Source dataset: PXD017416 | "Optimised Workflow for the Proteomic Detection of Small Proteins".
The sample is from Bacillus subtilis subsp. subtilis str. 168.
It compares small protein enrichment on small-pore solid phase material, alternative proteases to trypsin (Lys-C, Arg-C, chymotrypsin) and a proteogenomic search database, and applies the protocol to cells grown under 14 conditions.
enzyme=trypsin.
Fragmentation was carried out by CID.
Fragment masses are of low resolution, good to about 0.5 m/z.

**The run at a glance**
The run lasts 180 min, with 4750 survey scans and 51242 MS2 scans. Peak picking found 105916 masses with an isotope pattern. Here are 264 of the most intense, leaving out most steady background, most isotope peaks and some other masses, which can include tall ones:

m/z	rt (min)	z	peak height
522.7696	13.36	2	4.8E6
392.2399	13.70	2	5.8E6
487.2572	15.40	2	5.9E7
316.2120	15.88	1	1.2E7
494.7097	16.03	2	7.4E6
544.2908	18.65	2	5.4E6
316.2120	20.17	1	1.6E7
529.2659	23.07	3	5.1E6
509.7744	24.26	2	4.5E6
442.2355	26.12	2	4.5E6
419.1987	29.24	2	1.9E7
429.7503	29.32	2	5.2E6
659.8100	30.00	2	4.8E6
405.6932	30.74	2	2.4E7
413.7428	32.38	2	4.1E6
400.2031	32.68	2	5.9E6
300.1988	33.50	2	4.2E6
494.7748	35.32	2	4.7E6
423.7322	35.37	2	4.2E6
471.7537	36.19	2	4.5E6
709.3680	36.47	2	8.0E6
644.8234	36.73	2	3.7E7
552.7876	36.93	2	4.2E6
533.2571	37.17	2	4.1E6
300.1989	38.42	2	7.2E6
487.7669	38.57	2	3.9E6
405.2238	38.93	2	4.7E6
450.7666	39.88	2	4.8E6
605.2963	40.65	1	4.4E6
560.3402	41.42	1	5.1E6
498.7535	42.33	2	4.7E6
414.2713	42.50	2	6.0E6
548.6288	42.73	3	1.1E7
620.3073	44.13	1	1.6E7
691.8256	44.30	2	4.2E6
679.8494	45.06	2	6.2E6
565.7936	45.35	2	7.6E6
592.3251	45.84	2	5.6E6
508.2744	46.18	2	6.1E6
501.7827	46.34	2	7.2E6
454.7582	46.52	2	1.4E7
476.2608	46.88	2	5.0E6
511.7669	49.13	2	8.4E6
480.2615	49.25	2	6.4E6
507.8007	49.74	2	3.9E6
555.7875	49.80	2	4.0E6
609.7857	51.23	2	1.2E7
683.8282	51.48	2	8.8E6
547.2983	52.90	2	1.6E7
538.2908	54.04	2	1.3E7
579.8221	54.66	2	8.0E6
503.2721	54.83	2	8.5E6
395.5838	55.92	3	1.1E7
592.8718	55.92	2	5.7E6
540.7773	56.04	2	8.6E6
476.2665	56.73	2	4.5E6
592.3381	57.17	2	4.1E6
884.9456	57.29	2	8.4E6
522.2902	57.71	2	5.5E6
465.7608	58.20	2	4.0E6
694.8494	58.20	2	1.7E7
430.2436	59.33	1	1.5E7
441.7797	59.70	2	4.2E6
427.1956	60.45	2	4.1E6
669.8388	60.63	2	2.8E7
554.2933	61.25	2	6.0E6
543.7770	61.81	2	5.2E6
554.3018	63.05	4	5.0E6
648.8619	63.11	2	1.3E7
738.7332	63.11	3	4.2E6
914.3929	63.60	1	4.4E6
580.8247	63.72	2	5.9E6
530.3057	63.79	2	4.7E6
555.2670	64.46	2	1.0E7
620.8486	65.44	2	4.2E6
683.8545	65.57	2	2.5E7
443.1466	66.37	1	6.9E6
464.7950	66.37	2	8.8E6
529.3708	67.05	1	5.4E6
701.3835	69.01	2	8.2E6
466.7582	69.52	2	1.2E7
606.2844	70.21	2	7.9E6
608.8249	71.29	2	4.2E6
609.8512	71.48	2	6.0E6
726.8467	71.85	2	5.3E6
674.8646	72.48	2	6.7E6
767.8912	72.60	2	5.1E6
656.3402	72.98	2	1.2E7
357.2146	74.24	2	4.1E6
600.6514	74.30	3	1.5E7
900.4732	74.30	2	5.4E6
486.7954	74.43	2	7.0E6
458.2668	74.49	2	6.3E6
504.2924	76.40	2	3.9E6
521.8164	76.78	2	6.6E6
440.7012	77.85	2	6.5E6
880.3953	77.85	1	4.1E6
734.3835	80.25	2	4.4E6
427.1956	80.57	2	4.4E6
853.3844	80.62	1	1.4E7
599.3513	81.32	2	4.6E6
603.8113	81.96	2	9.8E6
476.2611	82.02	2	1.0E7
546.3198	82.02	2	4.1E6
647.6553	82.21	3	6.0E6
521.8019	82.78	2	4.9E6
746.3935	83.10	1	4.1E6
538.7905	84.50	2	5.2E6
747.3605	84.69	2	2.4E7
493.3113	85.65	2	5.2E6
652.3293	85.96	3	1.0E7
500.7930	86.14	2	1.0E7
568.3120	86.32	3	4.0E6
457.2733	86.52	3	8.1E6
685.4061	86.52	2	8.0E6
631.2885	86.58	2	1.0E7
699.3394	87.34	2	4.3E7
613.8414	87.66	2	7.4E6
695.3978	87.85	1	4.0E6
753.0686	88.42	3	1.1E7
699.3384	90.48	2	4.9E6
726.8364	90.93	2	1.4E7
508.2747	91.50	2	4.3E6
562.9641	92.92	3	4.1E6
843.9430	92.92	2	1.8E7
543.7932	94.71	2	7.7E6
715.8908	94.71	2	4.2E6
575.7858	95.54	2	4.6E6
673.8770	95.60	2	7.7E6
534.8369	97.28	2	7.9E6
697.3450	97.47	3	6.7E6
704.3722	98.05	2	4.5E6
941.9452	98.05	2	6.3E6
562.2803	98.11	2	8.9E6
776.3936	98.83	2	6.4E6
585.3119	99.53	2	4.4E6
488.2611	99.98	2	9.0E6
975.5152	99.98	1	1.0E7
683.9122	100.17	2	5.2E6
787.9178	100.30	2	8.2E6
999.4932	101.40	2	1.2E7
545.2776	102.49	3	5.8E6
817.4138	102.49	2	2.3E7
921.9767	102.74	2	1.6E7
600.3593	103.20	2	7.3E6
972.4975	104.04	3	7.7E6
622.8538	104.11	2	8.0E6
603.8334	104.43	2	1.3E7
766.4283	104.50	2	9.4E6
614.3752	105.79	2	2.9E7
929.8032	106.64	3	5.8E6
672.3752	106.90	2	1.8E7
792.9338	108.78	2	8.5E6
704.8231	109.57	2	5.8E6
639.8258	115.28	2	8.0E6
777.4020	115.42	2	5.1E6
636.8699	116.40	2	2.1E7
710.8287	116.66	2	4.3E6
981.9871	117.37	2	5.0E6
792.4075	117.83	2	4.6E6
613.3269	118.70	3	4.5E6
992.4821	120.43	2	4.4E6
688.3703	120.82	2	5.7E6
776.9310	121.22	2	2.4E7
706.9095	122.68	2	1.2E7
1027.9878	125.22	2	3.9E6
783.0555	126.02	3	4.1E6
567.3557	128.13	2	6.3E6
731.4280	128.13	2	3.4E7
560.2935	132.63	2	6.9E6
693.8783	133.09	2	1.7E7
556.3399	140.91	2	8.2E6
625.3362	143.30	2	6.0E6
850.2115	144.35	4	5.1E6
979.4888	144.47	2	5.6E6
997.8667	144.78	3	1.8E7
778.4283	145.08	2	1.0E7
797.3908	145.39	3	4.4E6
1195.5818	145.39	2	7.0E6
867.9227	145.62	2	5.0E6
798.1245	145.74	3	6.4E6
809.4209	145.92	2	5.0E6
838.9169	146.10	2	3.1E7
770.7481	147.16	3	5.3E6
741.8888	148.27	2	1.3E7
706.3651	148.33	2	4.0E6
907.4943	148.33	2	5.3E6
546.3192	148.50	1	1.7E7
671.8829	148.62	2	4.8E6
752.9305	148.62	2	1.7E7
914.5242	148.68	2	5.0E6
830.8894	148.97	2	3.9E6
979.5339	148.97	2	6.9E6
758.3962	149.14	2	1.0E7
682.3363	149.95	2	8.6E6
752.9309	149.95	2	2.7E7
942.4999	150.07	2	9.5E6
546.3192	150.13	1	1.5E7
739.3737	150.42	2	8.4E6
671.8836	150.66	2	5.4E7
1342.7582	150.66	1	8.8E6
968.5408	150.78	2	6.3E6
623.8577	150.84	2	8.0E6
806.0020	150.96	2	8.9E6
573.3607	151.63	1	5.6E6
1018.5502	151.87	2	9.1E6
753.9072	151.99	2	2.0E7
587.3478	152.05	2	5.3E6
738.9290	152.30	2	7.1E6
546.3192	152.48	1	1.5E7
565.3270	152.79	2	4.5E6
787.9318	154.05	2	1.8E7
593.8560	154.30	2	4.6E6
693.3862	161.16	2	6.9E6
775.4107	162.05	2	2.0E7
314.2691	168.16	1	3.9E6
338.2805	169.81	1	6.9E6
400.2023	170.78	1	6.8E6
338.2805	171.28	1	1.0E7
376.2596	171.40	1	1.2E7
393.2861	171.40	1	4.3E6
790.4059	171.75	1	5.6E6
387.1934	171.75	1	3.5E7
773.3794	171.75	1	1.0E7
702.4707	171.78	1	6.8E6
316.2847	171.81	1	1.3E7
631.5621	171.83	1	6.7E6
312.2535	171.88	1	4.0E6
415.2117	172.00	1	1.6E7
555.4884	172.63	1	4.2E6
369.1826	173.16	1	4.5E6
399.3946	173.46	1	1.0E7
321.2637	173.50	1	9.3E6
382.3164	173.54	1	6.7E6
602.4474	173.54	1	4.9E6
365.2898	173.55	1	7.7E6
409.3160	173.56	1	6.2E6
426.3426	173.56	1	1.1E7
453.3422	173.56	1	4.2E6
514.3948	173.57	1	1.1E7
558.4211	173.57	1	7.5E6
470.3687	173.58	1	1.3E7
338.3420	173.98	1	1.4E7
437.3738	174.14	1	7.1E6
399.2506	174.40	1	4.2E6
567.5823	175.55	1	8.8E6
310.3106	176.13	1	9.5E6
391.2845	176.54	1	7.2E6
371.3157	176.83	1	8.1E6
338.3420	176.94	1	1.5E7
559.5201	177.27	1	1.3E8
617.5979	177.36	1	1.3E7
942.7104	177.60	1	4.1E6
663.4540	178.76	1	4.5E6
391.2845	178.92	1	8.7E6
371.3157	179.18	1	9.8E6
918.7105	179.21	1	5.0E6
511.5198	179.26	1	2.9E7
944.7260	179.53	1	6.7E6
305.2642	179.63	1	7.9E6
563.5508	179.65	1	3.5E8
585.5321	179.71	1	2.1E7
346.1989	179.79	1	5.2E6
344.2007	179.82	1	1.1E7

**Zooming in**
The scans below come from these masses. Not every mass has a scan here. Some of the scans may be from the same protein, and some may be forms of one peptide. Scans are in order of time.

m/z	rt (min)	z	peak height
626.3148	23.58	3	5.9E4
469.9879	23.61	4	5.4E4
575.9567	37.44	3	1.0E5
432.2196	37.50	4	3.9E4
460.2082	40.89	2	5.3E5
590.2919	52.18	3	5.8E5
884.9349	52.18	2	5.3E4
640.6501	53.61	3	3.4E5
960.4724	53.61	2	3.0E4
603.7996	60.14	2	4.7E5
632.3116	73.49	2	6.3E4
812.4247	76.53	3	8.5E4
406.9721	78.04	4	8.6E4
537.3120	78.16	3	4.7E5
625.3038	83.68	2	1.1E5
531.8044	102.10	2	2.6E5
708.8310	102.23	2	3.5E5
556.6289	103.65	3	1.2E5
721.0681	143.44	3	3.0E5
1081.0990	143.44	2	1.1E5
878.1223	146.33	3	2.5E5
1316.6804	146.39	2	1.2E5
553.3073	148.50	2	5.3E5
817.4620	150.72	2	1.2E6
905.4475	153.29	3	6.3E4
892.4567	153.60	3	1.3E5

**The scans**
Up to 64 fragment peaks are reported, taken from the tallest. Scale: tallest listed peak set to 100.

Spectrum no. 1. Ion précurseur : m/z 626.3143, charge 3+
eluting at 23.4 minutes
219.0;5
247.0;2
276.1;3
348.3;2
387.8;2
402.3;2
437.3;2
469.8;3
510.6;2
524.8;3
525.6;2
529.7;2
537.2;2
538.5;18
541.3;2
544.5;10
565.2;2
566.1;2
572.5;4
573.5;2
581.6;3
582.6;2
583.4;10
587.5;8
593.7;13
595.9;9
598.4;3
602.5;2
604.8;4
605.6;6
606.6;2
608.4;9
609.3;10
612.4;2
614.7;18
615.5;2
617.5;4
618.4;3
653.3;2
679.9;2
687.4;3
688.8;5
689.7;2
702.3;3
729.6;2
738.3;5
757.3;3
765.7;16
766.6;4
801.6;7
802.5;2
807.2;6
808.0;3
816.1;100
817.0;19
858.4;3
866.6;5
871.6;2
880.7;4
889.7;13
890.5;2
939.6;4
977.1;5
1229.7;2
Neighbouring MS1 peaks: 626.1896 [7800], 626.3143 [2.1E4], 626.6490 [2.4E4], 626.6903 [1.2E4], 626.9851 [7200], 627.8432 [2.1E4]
Fragment annotation:
b3 348.3
y4 402.3
y9++ 469.8
y6 572.5
y16+++ 593.7
b10++ 595.9
y7 687.4
y14++ 765.7
y8 801.6
y8 M+1 802.5
y15++ 816.1
y16++ 889.7
b8 939.6
Interpretation: VFTGYRSQHNDAVGPTK
Probability: 99%
Other possibilities: nothing close

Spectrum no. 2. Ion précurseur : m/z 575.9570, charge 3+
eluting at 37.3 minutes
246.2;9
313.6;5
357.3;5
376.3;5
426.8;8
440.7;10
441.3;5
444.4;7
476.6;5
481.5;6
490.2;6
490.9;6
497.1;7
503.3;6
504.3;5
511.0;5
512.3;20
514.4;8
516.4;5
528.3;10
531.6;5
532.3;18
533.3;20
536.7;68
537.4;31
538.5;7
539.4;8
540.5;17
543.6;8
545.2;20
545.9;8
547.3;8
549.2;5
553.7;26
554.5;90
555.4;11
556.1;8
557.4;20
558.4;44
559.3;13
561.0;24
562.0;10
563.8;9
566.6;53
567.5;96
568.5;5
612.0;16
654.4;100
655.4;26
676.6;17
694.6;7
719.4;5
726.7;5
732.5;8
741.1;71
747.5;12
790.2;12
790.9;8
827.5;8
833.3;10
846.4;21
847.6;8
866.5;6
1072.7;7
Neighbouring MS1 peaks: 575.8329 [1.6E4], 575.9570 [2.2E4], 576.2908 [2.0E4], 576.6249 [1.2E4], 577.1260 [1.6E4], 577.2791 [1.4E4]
Fragment annotation:
y2 246.2
y3-H2O 357.3
b7++ 376.3
b8++ 440.7
b9++ 490.2
y9++ 536.7
b10++ 547.3
b11++ 612.0
b6 654.4
b6 M+1 655.4
b12++ 676.6
b13++ 741.1
y6 747.5
b14++ 790.2
y7 846.4
y7 M+1 847.6
y9 1072.7
Interpretation: GGVRFHPEVNEEEVK
Probability: 99%
Other possibilities: nothing close

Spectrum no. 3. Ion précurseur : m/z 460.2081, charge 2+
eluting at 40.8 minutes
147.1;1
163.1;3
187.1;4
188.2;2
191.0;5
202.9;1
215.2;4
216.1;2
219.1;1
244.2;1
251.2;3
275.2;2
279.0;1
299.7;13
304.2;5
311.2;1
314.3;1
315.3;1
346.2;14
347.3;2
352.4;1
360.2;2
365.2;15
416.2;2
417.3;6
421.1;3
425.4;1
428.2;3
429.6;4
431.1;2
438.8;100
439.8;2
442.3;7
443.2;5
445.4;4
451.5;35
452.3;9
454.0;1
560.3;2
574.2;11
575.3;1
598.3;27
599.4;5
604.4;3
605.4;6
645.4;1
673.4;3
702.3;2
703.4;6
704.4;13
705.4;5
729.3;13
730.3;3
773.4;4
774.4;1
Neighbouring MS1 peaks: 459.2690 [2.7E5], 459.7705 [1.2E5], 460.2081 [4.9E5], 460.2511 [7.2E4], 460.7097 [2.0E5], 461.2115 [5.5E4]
Fragment annotation:
a1 163.1
b1 191.0
y6++ 299.7
b2-H2O 304.2
y4 346.2
y7++ 365.2
parent-H2O++ 451.5
b4 574.2
b4 M+1 575.3
y6 598.3
y6 M+1 599.4
y7 729.3
y7 M+1 730.3
b7 773.4
b7 M+1 774.4
Interpretation: [Carbamyl]-FMHDAGAK
Probability: 85%
Other possibilities: nothing close

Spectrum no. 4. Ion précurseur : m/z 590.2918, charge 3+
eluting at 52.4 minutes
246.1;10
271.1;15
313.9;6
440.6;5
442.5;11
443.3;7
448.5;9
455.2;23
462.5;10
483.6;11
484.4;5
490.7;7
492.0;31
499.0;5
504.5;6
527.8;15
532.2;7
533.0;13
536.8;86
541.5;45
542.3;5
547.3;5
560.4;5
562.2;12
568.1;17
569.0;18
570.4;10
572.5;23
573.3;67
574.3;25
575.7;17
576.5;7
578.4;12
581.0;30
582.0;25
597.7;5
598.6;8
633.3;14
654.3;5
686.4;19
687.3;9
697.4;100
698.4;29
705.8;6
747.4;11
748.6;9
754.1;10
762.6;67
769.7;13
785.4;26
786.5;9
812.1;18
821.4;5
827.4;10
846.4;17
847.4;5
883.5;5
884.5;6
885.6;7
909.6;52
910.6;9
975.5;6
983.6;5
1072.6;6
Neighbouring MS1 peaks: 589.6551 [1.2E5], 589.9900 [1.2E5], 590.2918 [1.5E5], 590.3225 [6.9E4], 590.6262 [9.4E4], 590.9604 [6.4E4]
Compared with scan 2, this peptide measures about 43.00 Da heavier. Shared peaks include scan 2's y2, y6, y7, y9 and y9++. Shifted by that mass, divided by the ion's charge: that scan's b6 to 697.4, b8++ to 462.5, b10++ to 569.0, b13++ to 762.6, b14++ to 812.1.
Fragment annotation:
y2 246.1
b8++ 462.5
y9++ 536.8
b10++ 569.0
y5 633.3
b6 697.4
b6 M+1 698.4
y6 747.4
b13++ 762.6
b14++ 812.1
y7 846.4
y7 M+1 847.4
y8 975.5
y9 1072.6
Interpretation: [Carbamyl]-GGVRFHPEVNEEEVK
Probability: 85%
Other possibilities: nothing close

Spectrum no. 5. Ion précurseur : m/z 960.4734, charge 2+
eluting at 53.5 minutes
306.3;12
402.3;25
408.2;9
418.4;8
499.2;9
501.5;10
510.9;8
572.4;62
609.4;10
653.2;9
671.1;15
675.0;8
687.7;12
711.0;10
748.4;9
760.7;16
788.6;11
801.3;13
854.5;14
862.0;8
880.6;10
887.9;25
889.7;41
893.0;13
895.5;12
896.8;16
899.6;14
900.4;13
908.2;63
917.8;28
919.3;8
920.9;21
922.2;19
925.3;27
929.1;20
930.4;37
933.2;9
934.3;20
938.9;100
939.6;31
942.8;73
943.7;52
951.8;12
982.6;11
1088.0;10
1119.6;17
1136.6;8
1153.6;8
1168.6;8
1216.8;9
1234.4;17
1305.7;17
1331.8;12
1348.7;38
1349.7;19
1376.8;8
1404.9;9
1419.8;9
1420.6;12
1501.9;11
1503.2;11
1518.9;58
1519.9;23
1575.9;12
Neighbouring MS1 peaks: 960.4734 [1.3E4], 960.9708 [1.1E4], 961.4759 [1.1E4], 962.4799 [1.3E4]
Against scan 1, this peptide measures about 43.01 Da heavier. The peaks in common include scan 1's y4, y6, y8 and y16++. Shifted by that mass: scan 1's b8 to 982.6.
Fragment annotation:
y4 402.3
y5 501.5
y6 572.4
b11++ 675.0
b14++ 788.6
y8 801.3
b7 854.5
y16++ 889.7
parent-H2O++ 951.8
b8 982.6
b9 1119.6
y11-NH3 1136.6
y11 1153.6
b11 1348.7
b11 M+1 1349.7
b12 1419.8
b13 1518.9
b13 M+1 1519.9
b14 1575.9
Interpretation: [Carbamyl]-VFTGYRSQHNDAVGPTK
Probability: 85%
Other possibilities: nothing close

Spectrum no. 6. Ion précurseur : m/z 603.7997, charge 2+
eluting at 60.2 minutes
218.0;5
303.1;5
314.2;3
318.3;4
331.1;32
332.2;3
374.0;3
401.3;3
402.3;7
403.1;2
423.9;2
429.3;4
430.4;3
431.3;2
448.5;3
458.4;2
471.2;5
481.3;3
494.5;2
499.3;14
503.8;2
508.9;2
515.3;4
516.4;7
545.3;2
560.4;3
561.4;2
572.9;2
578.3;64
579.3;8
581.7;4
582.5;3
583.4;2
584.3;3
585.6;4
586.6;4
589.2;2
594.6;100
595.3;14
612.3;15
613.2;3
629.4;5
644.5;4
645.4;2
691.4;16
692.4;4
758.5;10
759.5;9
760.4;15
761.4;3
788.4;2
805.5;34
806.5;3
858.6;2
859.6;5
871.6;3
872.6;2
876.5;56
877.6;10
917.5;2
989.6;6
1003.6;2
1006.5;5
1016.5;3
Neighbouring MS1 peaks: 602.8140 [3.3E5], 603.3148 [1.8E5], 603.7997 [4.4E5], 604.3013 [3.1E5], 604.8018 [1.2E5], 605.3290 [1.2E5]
Fragment annotation:
b2 218.0
a3 303.1
y4 318.3
b3 331.1
b4 402.3
b4 M+1 403.1
y5 481.3
b5-NH3 499.3
b5 516.4
y6 578.3
y6 M+1 579.3
parent-H2O++ 594.6
b6-NH3 612.3
b6-NH3 M+1 613.2
b6 629.4
y7 691.4
y7 M+1 692.4
y8 805.5
y8 M+1 806.5
y9-NH3 859.6
b8-H2O 871.6
y9 876.5
y9 M+1 877.6
y10 989.6
Interpretation: C[Carbamidomethyl]GIANLPYGGGK
Probability: 99%
Other possibilities: nothing close

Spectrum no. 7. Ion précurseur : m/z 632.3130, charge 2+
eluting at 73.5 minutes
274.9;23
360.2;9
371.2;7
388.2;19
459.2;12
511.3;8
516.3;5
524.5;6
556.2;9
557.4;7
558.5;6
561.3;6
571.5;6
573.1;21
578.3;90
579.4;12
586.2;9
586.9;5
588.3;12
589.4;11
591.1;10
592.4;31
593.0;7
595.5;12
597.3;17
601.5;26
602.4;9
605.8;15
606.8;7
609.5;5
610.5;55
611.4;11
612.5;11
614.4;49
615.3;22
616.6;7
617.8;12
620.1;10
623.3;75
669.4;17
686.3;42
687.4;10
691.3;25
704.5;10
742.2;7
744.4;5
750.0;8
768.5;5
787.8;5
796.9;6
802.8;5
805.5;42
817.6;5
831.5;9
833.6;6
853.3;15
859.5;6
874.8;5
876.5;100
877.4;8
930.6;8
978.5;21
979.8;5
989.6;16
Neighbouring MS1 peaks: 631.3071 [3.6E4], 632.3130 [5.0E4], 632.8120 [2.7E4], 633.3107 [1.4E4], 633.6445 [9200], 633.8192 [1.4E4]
Fragment annotation:
b2 274.9
a3 360.2
b3 388.2
b4 459.2
b5-NH3 556.2
y6-NH3 561.3
b5 573.1
y6 578.3
y6 M+1 579.4
parent-H2O++ 623.3
b6-NH3 669.4
b6 686.3
b6 M+1 687.4
y7 691.3
y8 805.5
y9-NH3 859.5
y9 876.5
y9 M+1 877.4
y10 989.6
Interpretation: [Carbamidomethyl]-C[Carbamidomethyl]GIANLPYGGGK
Probability: 35%
Other possibilities: nothing close

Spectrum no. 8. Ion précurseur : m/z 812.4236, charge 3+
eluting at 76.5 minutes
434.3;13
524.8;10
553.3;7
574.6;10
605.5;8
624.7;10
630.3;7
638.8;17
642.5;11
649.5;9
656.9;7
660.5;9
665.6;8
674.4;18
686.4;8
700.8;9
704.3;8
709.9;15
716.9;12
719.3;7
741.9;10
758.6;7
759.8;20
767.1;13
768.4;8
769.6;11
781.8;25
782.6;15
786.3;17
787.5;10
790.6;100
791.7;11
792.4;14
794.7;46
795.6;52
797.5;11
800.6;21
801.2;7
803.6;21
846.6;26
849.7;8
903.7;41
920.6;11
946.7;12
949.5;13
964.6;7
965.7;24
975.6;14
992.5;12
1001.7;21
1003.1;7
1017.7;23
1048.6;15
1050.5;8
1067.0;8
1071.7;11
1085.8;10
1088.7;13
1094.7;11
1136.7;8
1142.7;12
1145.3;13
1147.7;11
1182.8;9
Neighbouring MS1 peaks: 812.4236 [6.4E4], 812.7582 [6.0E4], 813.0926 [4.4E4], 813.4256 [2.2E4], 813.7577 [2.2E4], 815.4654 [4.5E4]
Fragment annotation:
y4 434.3
b11++ 574.6
b13-H2O++ 665.6
b13++ 674.4
b14++ 709.9
b15++ 767.1
b16++ 795.6
y16++ 800.6
y8 846.6
y9 903.7
b9 949.5
b20++ 1001.7
y10 1017.7
b10 1048.6
y11 1088.7
b22++ 1094.7
b23++ 1145.3
b11 1147.7
Interpretation: NAHNIQASIVVEAANGPTTIDATK
Probability: 99%
Other possibilities: nothing close

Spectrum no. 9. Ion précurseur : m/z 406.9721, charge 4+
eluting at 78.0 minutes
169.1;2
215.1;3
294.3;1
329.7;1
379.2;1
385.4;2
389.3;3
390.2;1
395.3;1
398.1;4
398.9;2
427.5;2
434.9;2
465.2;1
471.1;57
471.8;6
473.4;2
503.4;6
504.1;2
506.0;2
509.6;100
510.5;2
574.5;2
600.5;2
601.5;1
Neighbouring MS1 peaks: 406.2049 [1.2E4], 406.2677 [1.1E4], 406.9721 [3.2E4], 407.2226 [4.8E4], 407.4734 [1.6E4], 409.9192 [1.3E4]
Fragment annotation:
b2 215.1
y7++ 434.9
y12+++ 471.1
y9++ 506.0
y13+++ 509.6
Interpretation: VDMRLAAYMTGIRK
Probability: 99%
Other possibilities: nothing close

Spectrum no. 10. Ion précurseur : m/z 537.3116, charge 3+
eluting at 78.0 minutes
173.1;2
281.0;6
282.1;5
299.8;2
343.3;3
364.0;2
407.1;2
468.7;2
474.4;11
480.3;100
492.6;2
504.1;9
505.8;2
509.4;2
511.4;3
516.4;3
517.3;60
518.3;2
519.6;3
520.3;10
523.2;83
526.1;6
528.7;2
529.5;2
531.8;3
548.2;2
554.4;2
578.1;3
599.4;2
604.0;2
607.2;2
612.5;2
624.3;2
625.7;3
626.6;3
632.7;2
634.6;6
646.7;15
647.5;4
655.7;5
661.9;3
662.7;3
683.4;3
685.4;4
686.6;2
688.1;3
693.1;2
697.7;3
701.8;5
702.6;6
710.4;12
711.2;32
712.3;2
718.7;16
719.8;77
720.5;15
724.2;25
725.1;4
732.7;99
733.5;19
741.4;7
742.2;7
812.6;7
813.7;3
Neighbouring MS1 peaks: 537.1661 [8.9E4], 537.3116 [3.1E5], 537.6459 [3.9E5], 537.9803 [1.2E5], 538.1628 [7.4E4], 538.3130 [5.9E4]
Fragment annotation:
b1 173.1
y12+++ 480.3
y9-NH3++ or y9-H2O++ 520.3
b4 554.4
b5 685.4
b5 M+1 686.6
y12-H2O++ 710.4
y12++ 719.8
b12++ 732.7
y7 812.6
y7 M+1 813.7
Interpretation: [Carbamyl]-EPQRMLTVRIPVK
Probability: 80%
Other possibilities: nothing close

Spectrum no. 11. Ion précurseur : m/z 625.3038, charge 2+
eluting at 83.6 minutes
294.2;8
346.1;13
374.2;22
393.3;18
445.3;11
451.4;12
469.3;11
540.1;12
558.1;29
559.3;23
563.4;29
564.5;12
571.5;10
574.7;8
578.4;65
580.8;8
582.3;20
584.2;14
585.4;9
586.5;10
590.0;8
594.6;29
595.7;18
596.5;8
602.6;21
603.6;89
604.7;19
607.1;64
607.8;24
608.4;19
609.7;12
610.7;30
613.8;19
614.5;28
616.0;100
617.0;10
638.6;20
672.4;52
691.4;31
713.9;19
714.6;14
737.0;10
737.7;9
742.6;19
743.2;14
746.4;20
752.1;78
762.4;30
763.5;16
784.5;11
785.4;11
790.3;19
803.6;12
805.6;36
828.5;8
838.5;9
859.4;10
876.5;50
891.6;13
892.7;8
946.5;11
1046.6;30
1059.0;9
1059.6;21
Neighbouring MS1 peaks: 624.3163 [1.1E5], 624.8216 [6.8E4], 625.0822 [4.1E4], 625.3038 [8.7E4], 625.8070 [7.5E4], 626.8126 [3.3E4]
Fragment annotation:
b3 374.2
b4 445.3
b5 559.3
y6 578.4
parent-H2O++ 616.0
b6 672.4
y7 691.4
y8 805.6
y9 876.5
y11 1046.6
Interpretation: [Carbamyl]-C[Carbamidomethyl]GIANLPYGGGK
Probability: 40%
Other possibilities: nothing close

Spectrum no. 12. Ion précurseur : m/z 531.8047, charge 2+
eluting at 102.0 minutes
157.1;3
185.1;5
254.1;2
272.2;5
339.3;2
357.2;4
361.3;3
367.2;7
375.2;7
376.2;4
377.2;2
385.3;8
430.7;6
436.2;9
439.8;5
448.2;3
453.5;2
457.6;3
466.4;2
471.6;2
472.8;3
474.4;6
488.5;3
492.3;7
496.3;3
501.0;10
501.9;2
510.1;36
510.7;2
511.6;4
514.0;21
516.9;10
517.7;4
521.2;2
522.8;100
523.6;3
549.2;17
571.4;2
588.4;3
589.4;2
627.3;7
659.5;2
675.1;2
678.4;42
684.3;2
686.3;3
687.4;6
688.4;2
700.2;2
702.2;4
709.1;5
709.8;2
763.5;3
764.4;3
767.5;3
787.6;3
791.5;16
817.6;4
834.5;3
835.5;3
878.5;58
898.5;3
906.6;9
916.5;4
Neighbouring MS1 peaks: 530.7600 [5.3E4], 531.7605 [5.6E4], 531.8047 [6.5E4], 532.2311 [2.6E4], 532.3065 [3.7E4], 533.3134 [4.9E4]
Fragment annotation:
a2 157.1
b2 185.1
b3 272.2
a4 357.2
y3 361.3
b4-H2O 367.2
b4 385.3
y4-H2O 474.4
y4 492.3
y8++ 496.3
parent-H2O++ 522.8
b5 571.4
y5 678.4
y6 791.5
y7 878.5
b8-H2O 898.5
b8 916.5
Interpretation: ALSIWMTLK
Probability: 99%
Other possibilities: nothing close

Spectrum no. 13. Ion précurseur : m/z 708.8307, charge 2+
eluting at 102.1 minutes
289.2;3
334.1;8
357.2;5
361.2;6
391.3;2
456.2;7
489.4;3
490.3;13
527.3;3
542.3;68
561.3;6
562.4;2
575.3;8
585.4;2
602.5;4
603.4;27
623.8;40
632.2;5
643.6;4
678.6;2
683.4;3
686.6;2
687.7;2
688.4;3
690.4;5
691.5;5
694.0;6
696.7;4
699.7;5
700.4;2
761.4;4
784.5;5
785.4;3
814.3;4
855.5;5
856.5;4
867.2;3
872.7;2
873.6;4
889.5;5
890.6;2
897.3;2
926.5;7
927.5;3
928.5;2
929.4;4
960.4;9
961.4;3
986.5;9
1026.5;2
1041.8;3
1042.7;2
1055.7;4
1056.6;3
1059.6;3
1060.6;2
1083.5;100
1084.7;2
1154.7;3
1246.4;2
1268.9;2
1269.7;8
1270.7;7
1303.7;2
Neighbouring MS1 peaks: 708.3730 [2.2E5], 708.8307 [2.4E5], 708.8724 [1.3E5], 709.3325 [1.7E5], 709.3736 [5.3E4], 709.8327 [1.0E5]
Fragment annotation:
y3 391.3
y9++ 542.3
a6 575.3
b6-H2O 585.4
b6 603.4
y10++ 623.8
y5 683.4
y7 929.4
y8 986.5
b9 1026.5
y9 1083.5
y9 M+1 1084.7
Interpretation: LGYPGDMYELMK
Probability: 99%
Other possibilities: nothing close

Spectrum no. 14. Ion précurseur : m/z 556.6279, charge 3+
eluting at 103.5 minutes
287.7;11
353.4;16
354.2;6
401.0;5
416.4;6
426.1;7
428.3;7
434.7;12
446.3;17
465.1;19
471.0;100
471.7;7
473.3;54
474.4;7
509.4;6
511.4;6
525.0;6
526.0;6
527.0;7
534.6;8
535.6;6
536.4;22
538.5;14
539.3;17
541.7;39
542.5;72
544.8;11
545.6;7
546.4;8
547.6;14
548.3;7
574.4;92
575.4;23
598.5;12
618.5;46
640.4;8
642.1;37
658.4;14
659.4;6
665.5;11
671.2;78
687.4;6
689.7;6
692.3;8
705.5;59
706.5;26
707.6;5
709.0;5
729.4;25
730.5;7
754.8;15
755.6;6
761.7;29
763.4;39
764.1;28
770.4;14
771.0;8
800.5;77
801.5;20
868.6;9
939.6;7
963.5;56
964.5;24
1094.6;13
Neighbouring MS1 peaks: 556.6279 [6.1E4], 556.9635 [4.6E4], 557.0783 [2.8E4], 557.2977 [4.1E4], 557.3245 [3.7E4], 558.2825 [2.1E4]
Fragment annotation:
y5++ 287.7
y6++ 353.4
b7++ 401.0
y3 416.4
y7++ 434.7
y4 473.3
y4 M+1 474.4
b9++ 547.6
y5 574.4
y5 M+1 575.4
b10++ 598.5
y11++ or b5-H2O 640.4
b5 658.4
b5 M+1 659.4
y6-H2O 687.4
y6 705.5
y6 M+1 706.5
b6 729.4
b6 M+1 730.5
b13++ 761.7
y13++ 763.4
b7 800.5
b7 M+1 801.5
y7 868.6
y8 939.6
b8 963.5
b8 M+1 964.5
b9 1094.6
Interpretation: [Carbamyl]-VDMRLAAYMTGIRK
Probability: 85%
Other possibilities: nothing close

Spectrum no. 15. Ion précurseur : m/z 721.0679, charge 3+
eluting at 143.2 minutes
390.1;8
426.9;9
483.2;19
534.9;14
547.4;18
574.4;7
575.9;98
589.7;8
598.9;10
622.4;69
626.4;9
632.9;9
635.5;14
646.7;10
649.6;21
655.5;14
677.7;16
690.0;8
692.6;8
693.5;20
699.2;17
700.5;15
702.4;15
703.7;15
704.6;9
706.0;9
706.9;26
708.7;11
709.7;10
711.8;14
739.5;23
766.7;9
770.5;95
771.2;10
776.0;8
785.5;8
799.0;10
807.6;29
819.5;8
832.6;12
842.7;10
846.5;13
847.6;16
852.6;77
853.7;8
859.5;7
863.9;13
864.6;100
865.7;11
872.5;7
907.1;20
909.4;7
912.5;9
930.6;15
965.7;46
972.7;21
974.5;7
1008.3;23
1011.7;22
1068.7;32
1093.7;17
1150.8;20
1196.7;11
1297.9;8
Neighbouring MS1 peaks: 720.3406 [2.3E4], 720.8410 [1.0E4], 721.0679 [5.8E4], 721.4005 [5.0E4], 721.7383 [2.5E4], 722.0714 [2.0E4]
Fragment annotation:
b7++ 426.9
y11++ 534.9
y5-H2O or b9++ 547.4
b10++ 575.9
y12++ 598.9
y6 622.4
b5 626.4
b11++ 649.6
y13++ 655.5
y7 693.5
b6 739.5
b14++ 770.5
b15++ 799.0
y8 807.6
b16++ 842.7
y16++ or y9-H2O 846.5
y9-NH3 847.6
b7 852.6
b7 M+1 853.7
y9 864.6
y9 M+1 865.7
b17-H2O++ 907.1
b8 965.7
b18++ 972.7
b19++ 1008.3
y10 1011.7
y11 1068.7
b9 1093.7
b10 1150.8
y12 1196.7
b11 1297.9
Interpretation: [Carbamyl]-LQNARIIIQGFGNAGSFLAK
Probability: 80%
Other possibilities: nothing close

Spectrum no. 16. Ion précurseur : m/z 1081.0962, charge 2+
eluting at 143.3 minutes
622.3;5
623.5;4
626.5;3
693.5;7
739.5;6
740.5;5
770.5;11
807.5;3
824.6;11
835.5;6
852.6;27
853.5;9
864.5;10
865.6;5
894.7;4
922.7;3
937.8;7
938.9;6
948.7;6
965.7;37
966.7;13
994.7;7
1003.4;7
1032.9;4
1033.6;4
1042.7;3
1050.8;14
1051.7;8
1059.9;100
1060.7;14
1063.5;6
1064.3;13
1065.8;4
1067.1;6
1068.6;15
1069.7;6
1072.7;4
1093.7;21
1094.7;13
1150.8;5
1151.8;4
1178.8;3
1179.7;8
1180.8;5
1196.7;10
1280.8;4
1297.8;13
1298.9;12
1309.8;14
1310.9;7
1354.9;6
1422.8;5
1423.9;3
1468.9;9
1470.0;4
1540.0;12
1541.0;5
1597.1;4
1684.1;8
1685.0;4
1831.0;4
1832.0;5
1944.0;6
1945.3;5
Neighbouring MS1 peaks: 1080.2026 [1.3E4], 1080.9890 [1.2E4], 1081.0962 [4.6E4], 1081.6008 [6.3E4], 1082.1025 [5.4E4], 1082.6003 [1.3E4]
Fragment annotation:
y6 622.3
b5 626.5
y7 693.5
b6 739.5
b14++ 770.5
y8 807.5
a7 824.6
b7-NH3 835.5
b7 852.6
b7 M+1 853.5
y9 864.5
y9 M+1 865.6
a8 937.8
b8-NH3 948.7
b8 965.7
b8 M+1 966.7
a9 1065.8
y11 1068.6
y11 M+1 1069.7
b9 1093.7
b9 M+1 1094.7
b10 1150.8
b10 M+1 1151.8
y12-H2O 1178.8
y12-NH3 1179.7
y12-NH3 M+1 1180.8
y12 1196.7
b11-NH3 1280.8
b11 1297.8
b11 M+1 1298.9
y13 1309.8
y13 M+1 1310.9
b12 1354.9
y14 1422.8
y14 M+1 1423.9
b13 1468.9
b13 M+1 1470.0
b14 1540.0
b14 M+1 1541.0
b15 1597.1
b16 1684.1
b16 M+1 1685.0
b17 1831.0
b17 M+1 1832.0
b18 1944.0
Interpretation: [Carbamyl]-LQNARIIIQGFGNAGSFLAK
Probability: 85%
Other possibilities: nothing close

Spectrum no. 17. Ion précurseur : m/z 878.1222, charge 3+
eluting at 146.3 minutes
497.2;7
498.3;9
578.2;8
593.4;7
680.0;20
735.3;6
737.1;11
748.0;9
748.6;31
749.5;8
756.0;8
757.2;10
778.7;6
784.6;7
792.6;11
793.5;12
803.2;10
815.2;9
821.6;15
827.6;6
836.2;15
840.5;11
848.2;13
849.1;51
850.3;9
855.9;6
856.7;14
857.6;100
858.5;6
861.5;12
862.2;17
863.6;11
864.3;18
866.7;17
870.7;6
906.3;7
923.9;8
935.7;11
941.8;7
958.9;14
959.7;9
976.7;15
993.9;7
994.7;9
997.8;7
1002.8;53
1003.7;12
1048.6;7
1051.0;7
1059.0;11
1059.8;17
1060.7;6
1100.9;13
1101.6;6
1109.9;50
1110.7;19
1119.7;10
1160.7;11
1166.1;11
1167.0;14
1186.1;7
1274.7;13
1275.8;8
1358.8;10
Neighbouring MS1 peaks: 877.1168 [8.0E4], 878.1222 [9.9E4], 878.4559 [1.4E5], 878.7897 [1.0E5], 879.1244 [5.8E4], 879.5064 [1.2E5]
Fragment annotation:
y12++ 680.0
y13++ 737.1
y6 748.6
y6 M+1 749.5
b9 827.6
y7 861.5
y8 976.7
b11 997.8
b12 1160.7
b23++ 1186.1
b13 1274.7
b13 M+1 1275.8
y12 1358.8
Interpretation: VIGISDANGGLYNPDGLDIPYLLDK
Probability: 45%
Other possibilities: VIGISDANGGLYNPDGIDIPYLLDK - 45%
The sequence fits with Ile and with Leu.

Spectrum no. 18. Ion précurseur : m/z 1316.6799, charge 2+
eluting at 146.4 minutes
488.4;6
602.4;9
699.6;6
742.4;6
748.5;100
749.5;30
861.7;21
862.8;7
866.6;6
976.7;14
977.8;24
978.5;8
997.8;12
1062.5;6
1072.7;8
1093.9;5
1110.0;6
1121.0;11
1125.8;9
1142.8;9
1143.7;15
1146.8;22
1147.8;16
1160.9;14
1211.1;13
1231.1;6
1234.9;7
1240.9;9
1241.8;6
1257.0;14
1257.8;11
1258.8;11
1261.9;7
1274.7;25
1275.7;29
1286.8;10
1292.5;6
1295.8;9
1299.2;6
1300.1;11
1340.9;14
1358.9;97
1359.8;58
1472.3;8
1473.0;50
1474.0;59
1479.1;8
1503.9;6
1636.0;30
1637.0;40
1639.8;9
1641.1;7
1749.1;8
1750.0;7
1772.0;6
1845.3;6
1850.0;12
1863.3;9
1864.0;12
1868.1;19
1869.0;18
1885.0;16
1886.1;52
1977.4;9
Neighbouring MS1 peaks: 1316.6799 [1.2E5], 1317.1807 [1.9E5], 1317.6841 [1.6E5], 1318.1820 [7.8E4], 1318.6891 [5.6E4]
Fragment annotation:
y4 488.4
a8 742.4
y6 748.5
y6 M+1 749.5
y7 861.7
y7 M+1 862.8
b10-H2O 866.6
y8 976.7
b11 997.8
y9-NH3 1072.7
y21++ 1125.8
b12-H2O 1142.8
b12-NH3 1143.7
y10 1146.8
y10 M+1 1147.8
y23++ 1211.1
y11 1261.9
b13 1274.7
y12-H2O 1340.9
y12 1358.9
y12 M+1 1359.8
y13 1473.0
y14 1636.0
y15 1749.1
y15 M+1 1750.0
b18 1772.0
y17 1863.3
b19-NH3 1868.1
b19-NH3 M+1 1869.0
b19 1885.0
Interpretation: VIGISDANGGLYNPDGLDIPYLLDK
Probability: 50%
Other possibilities: VIGISDANGGLYNPDGIDIPYLLDK - 50%
The sequence fits with Ile and with Leu.

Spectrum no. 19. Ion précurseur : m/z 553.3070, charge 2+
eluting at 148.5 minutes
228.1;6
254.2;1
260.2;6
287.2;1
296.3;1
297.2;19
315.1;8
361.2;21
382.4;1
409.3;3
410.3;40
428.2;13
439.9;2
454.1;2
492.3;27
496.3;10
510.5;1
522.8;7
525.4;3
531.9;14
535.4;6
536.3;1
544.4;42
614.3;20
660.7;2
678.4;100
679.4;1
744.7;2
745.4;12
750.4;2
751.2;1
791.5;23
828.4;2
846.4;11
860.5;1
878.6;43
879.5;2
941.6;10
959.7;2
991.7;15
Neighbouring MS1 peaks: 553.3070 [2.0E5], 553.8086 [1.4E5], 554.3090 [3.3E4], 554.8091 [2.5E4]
Compared with scan 12, the neutral mass is about 43.00 Da heavier. Recurring here: that scan's y3, y4, y5, y6, y7 and y8++. Moved by the same mass: that scan's b2 to 228.1, b3 to 315.1, b4 to 428.2, b5 to 614.3.
Fragment annotation:
b2 228.1
y2 260.2
a3 287.2
b3-H2O 297.2
b3 315.1
y3 361.2
b4-H2O 410.3
b4 428.2
y7++ 439.9
y4 492.3
y8++ 496.3
parent-H2O++ 544.4
b5 614.3
y5 678.4
y5 M+1 679.4
b6 745.4
y6 791.5
b7-H2O 828.4
b7 846.4
y7-H2O 860.5
y7 878.6
y7 M+1 879.5
b8-H2O 941.6
y8 991.7
Interpretation: [Carbamyl]-ALSIWMTLK
Probability: 90%
Other possibilities: nothing close

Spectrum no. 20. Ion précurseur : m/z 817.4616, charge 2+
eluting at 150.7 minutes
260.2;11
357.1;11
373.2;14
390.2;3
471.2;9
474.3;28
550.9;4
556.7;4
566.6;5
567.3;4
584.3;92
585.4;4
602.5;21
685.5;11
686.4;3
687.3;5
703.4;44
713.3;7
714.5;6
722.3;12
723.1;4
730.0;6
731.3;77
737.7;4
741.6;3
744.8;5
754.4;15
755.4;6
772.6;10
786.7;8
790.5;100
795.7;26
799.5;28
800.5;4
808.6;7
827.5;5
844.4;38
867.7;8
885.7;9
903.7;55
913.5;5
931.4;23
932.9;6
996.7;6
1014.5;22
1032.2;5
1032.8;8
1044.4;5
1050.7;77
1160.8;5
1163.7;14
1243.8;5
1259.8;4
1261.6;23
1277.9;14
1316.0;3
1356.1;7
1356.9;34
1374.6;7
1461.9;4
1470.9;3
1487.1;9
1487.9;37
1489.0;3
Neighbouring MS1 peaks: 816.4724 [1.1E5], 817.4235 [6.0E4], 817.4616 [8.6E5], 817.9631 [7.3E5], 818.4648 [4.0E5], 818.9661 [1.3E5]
Fragment annotation:
y2 260.2
b3 357.1
y3 373.2
b4 471.2
y4 474.3
b5 584.3
y5 602.5
y6-H2O 685.5
y6 703.4
b6-H2O 713.3
b6 731.3
y7 790.5
parent-H2O++ 808.6
b7-NH3 827.5
b7 844.4
y8 903.7
b8-H2O 913.5
b8 931.4
b9-H2O 1014.5
y9 1050.7
y10 1163.7
y11-H2O 1259.8
b11 1261.6
y11 1277.9
b12 1374.6
y13 1461.9
b13 1487.9
b13 M+1 1489.0
Interpretation: [Carbamyl]-EALNLFLSTQTIIK
Probability: 90%
Other possibilities: nothing close

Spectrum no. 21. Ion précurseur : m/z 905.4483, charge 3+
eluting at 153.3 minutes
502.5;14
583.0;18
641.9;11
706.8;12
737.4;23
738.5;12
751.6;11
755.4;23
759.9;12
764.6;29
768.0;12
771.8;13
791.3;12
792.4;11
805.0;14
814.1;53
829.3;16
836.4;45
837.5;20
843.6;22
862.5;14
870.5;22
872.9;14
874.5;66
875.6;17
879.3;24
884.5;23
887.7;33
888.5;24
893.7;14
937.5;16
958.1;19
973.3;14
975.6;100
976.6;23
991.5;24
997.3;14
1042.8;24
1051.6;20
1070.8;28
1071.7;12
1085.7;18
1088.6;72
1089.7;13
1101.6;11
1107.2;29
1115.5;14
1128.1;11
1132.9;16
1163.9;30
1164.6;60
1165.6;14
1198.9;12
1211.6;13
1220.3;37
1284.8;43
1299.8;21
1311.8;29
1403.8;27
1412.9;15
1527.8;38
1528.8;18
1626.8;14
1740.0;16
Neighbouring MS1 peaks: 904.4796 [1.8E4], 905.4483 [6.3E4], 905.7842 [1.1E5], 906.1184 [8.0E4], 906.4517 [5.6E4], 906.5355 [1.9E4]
Fragment annotation:
y4 502.5
b10++ 583.0
b12++ 706.8
b6 737.4
b6 M+1 738.5
b13-H2O++ 755.4
b13++ 764.6
b14-H2O++ 805.0
b14++ 814.1
b7 836.4
b7 M+1 837.5
b15++ 870.5
y7 874.5
y7 M+1 875.6
b8 937.5
y8 975.6
y8 M+1 976.6
b18++ 1042.8
b9 1051.6
y9 1088.6
y9 M+1 1089.7
b19++ 1107.2
b20++ 1163.9
b10 1164.6
b10 M+1 1165.6
b21++ 1220.3
b22++ 1284.8
b11 1311.8
y12 1403.8
b13 1527.8
b13 M+1 1528.8
b14 1626.8
b15 1740.0
Interpretation: [Carbamyl]-RDSFGMVTNLFTDVITNEELLEK
Probability: 75%
Other possibilities: nothing close

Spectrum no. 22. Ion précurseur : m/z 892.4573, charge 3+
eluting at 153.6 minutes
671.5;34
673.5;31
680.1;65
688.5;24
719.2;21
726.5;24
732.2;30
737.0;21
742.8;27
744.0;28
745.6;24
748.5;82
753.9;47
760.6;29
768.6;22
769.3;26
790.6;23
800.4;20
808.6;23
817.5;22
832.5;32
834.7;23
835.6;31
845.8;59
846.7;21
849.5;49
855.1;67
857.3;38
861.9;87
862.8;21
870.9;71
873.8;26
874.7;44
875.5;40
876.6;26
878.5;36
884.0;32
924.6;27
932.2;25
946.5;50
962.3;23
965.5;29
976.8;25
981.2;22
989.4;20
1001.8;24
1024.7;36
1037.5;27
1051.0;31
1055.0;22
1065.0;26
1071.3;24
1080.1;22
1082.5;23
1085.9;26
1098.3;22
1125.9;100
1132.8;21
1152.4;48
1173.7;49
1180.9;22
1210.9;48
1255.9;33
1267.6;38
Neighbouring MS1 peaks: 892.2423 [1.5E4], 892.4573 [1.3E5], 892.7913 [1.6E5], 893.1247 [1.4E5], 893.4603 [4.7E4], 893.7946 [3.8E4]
Fragment annotation:
y12++ 680.1
y6 748.5
y7 861.9
y7 M+1 862.8
b9 870.9
y17++ 932.2
y8 976.8
y18++ 989.4
y19++ 1024.7
y20++ 1082.5
y21++ 1125.9
y23++ 1210.9
y24++ 1267.6
Interpretation: [Carbamyl]-VIGISDANGGLYNPDGLDIPYLLDK
Probability: 45%
Other possibilities: [Carbamyl]-VIGISDANGGLYNPDGIDIPYLLDK - 40%
The sequence fits with Ile and with Leu.

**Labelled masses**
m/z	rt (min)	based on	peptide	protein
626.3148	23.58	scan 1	VFTGYRSQHNDAVGPTK	rocG
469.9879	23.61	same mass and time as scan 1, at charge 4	VFTGYRSQHNDAVGPTK	rocG
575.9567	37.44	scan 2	GGVRFHPEVNEEEVK	rocG
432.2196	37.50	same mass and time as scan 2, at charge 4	GGVRFHPEVNEEEVK	rocG
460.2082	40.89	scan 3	[Carbamyl]-FMHDAGAK	rocG (or a close relative)
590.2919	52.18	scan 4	[Carbamyl]-GGVRFHPEVNEEEVK	rocG
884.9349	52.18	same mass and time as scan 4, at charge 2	[Carbamyl]-GGVRFHPEVNEEEVK	rocG
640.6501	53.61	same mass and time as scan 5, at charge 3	[Carbamyl]-VFTGYRSQHNDAVGPTK	rocG
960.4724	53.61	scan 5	[Carbamyl]-VFTGYRSQHNDAVGPTK	rocG
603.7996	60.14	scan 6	C[Carbamidomethyl]GIANLPYGGGK	rocG
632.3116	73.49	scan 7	[Carbamidomethyl]-C[Carbamidomethyl]GIANLPYGGGK (only a guess)	rocG, if the peptide is right
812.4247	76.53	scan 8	NAHNIQASIVVEAANGPTTIDATK	rocG
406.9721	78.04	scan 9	VDMRLAAYMTGIRK	rocG
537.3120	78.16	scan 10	[Carbamyl]-EPQRMLTVRIPVK (uncertain)	rocG, if the peptide is right
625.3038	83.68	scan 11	[Carbamyl]-C[Carbamidomethyl]GIANLPYGGGK (only a guess)	rocG, if the peptide is right
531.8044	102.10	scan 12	ALSIWMTLK	rocG
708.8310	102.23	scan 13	LGYPGDMYELMK	rocG
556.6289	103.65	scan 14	[Carbamyl]-VDMRLAAYMTGIRK	rocG
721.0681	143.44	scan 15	[Carbamyl]-LQNARIIIQGFGNAGSFLAK (uncertain)	rocG, if the peptide is right
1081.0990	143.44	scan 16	[Carbamyl]-LQNARIIIQGFGNAGSFLAK	rocG
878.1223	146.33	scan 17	VIGISDANGGLYNPDGLDIPYLLDK (I or L uncertain)	rocG
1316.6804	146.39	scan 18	VIGISDANGGLYNPDGLDIPYLLDK (I or L uncertain)	rocG
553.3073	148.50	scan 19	[Carbamyl]-ALSIWMTLK	rocG
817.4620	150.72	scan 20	[Carbamyl]-EALNLFLSTQTIIK	rocG
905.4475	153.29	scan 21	[Carbamyl]-RDSFGMVTNLFTDVITNEELLEK (uncertain)	rocG, if the peptide is right
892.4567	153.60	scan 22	[Carbamyl]-VIGISDANGGLYNPDGLDIPYLLDK (I or L uncertain)	rocG

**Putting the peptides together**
- Scans 1, 2, 3, 4, 5, 6, 8, 9, 12, 13, 14, 16, 17, 18, 19, 20 and 22: 11 peptides of Catabolic NAD-specific glutamate dehydrogenase RocG (rocG, P39633). These scans cover residues 13-26, 32-43, 64-116, 219-271, 312-335 and 400-413 of its 424 residues. 1 of the peptides could also come from a close relative. Scans 7, 10, 11, 15 and 21 may belong here too.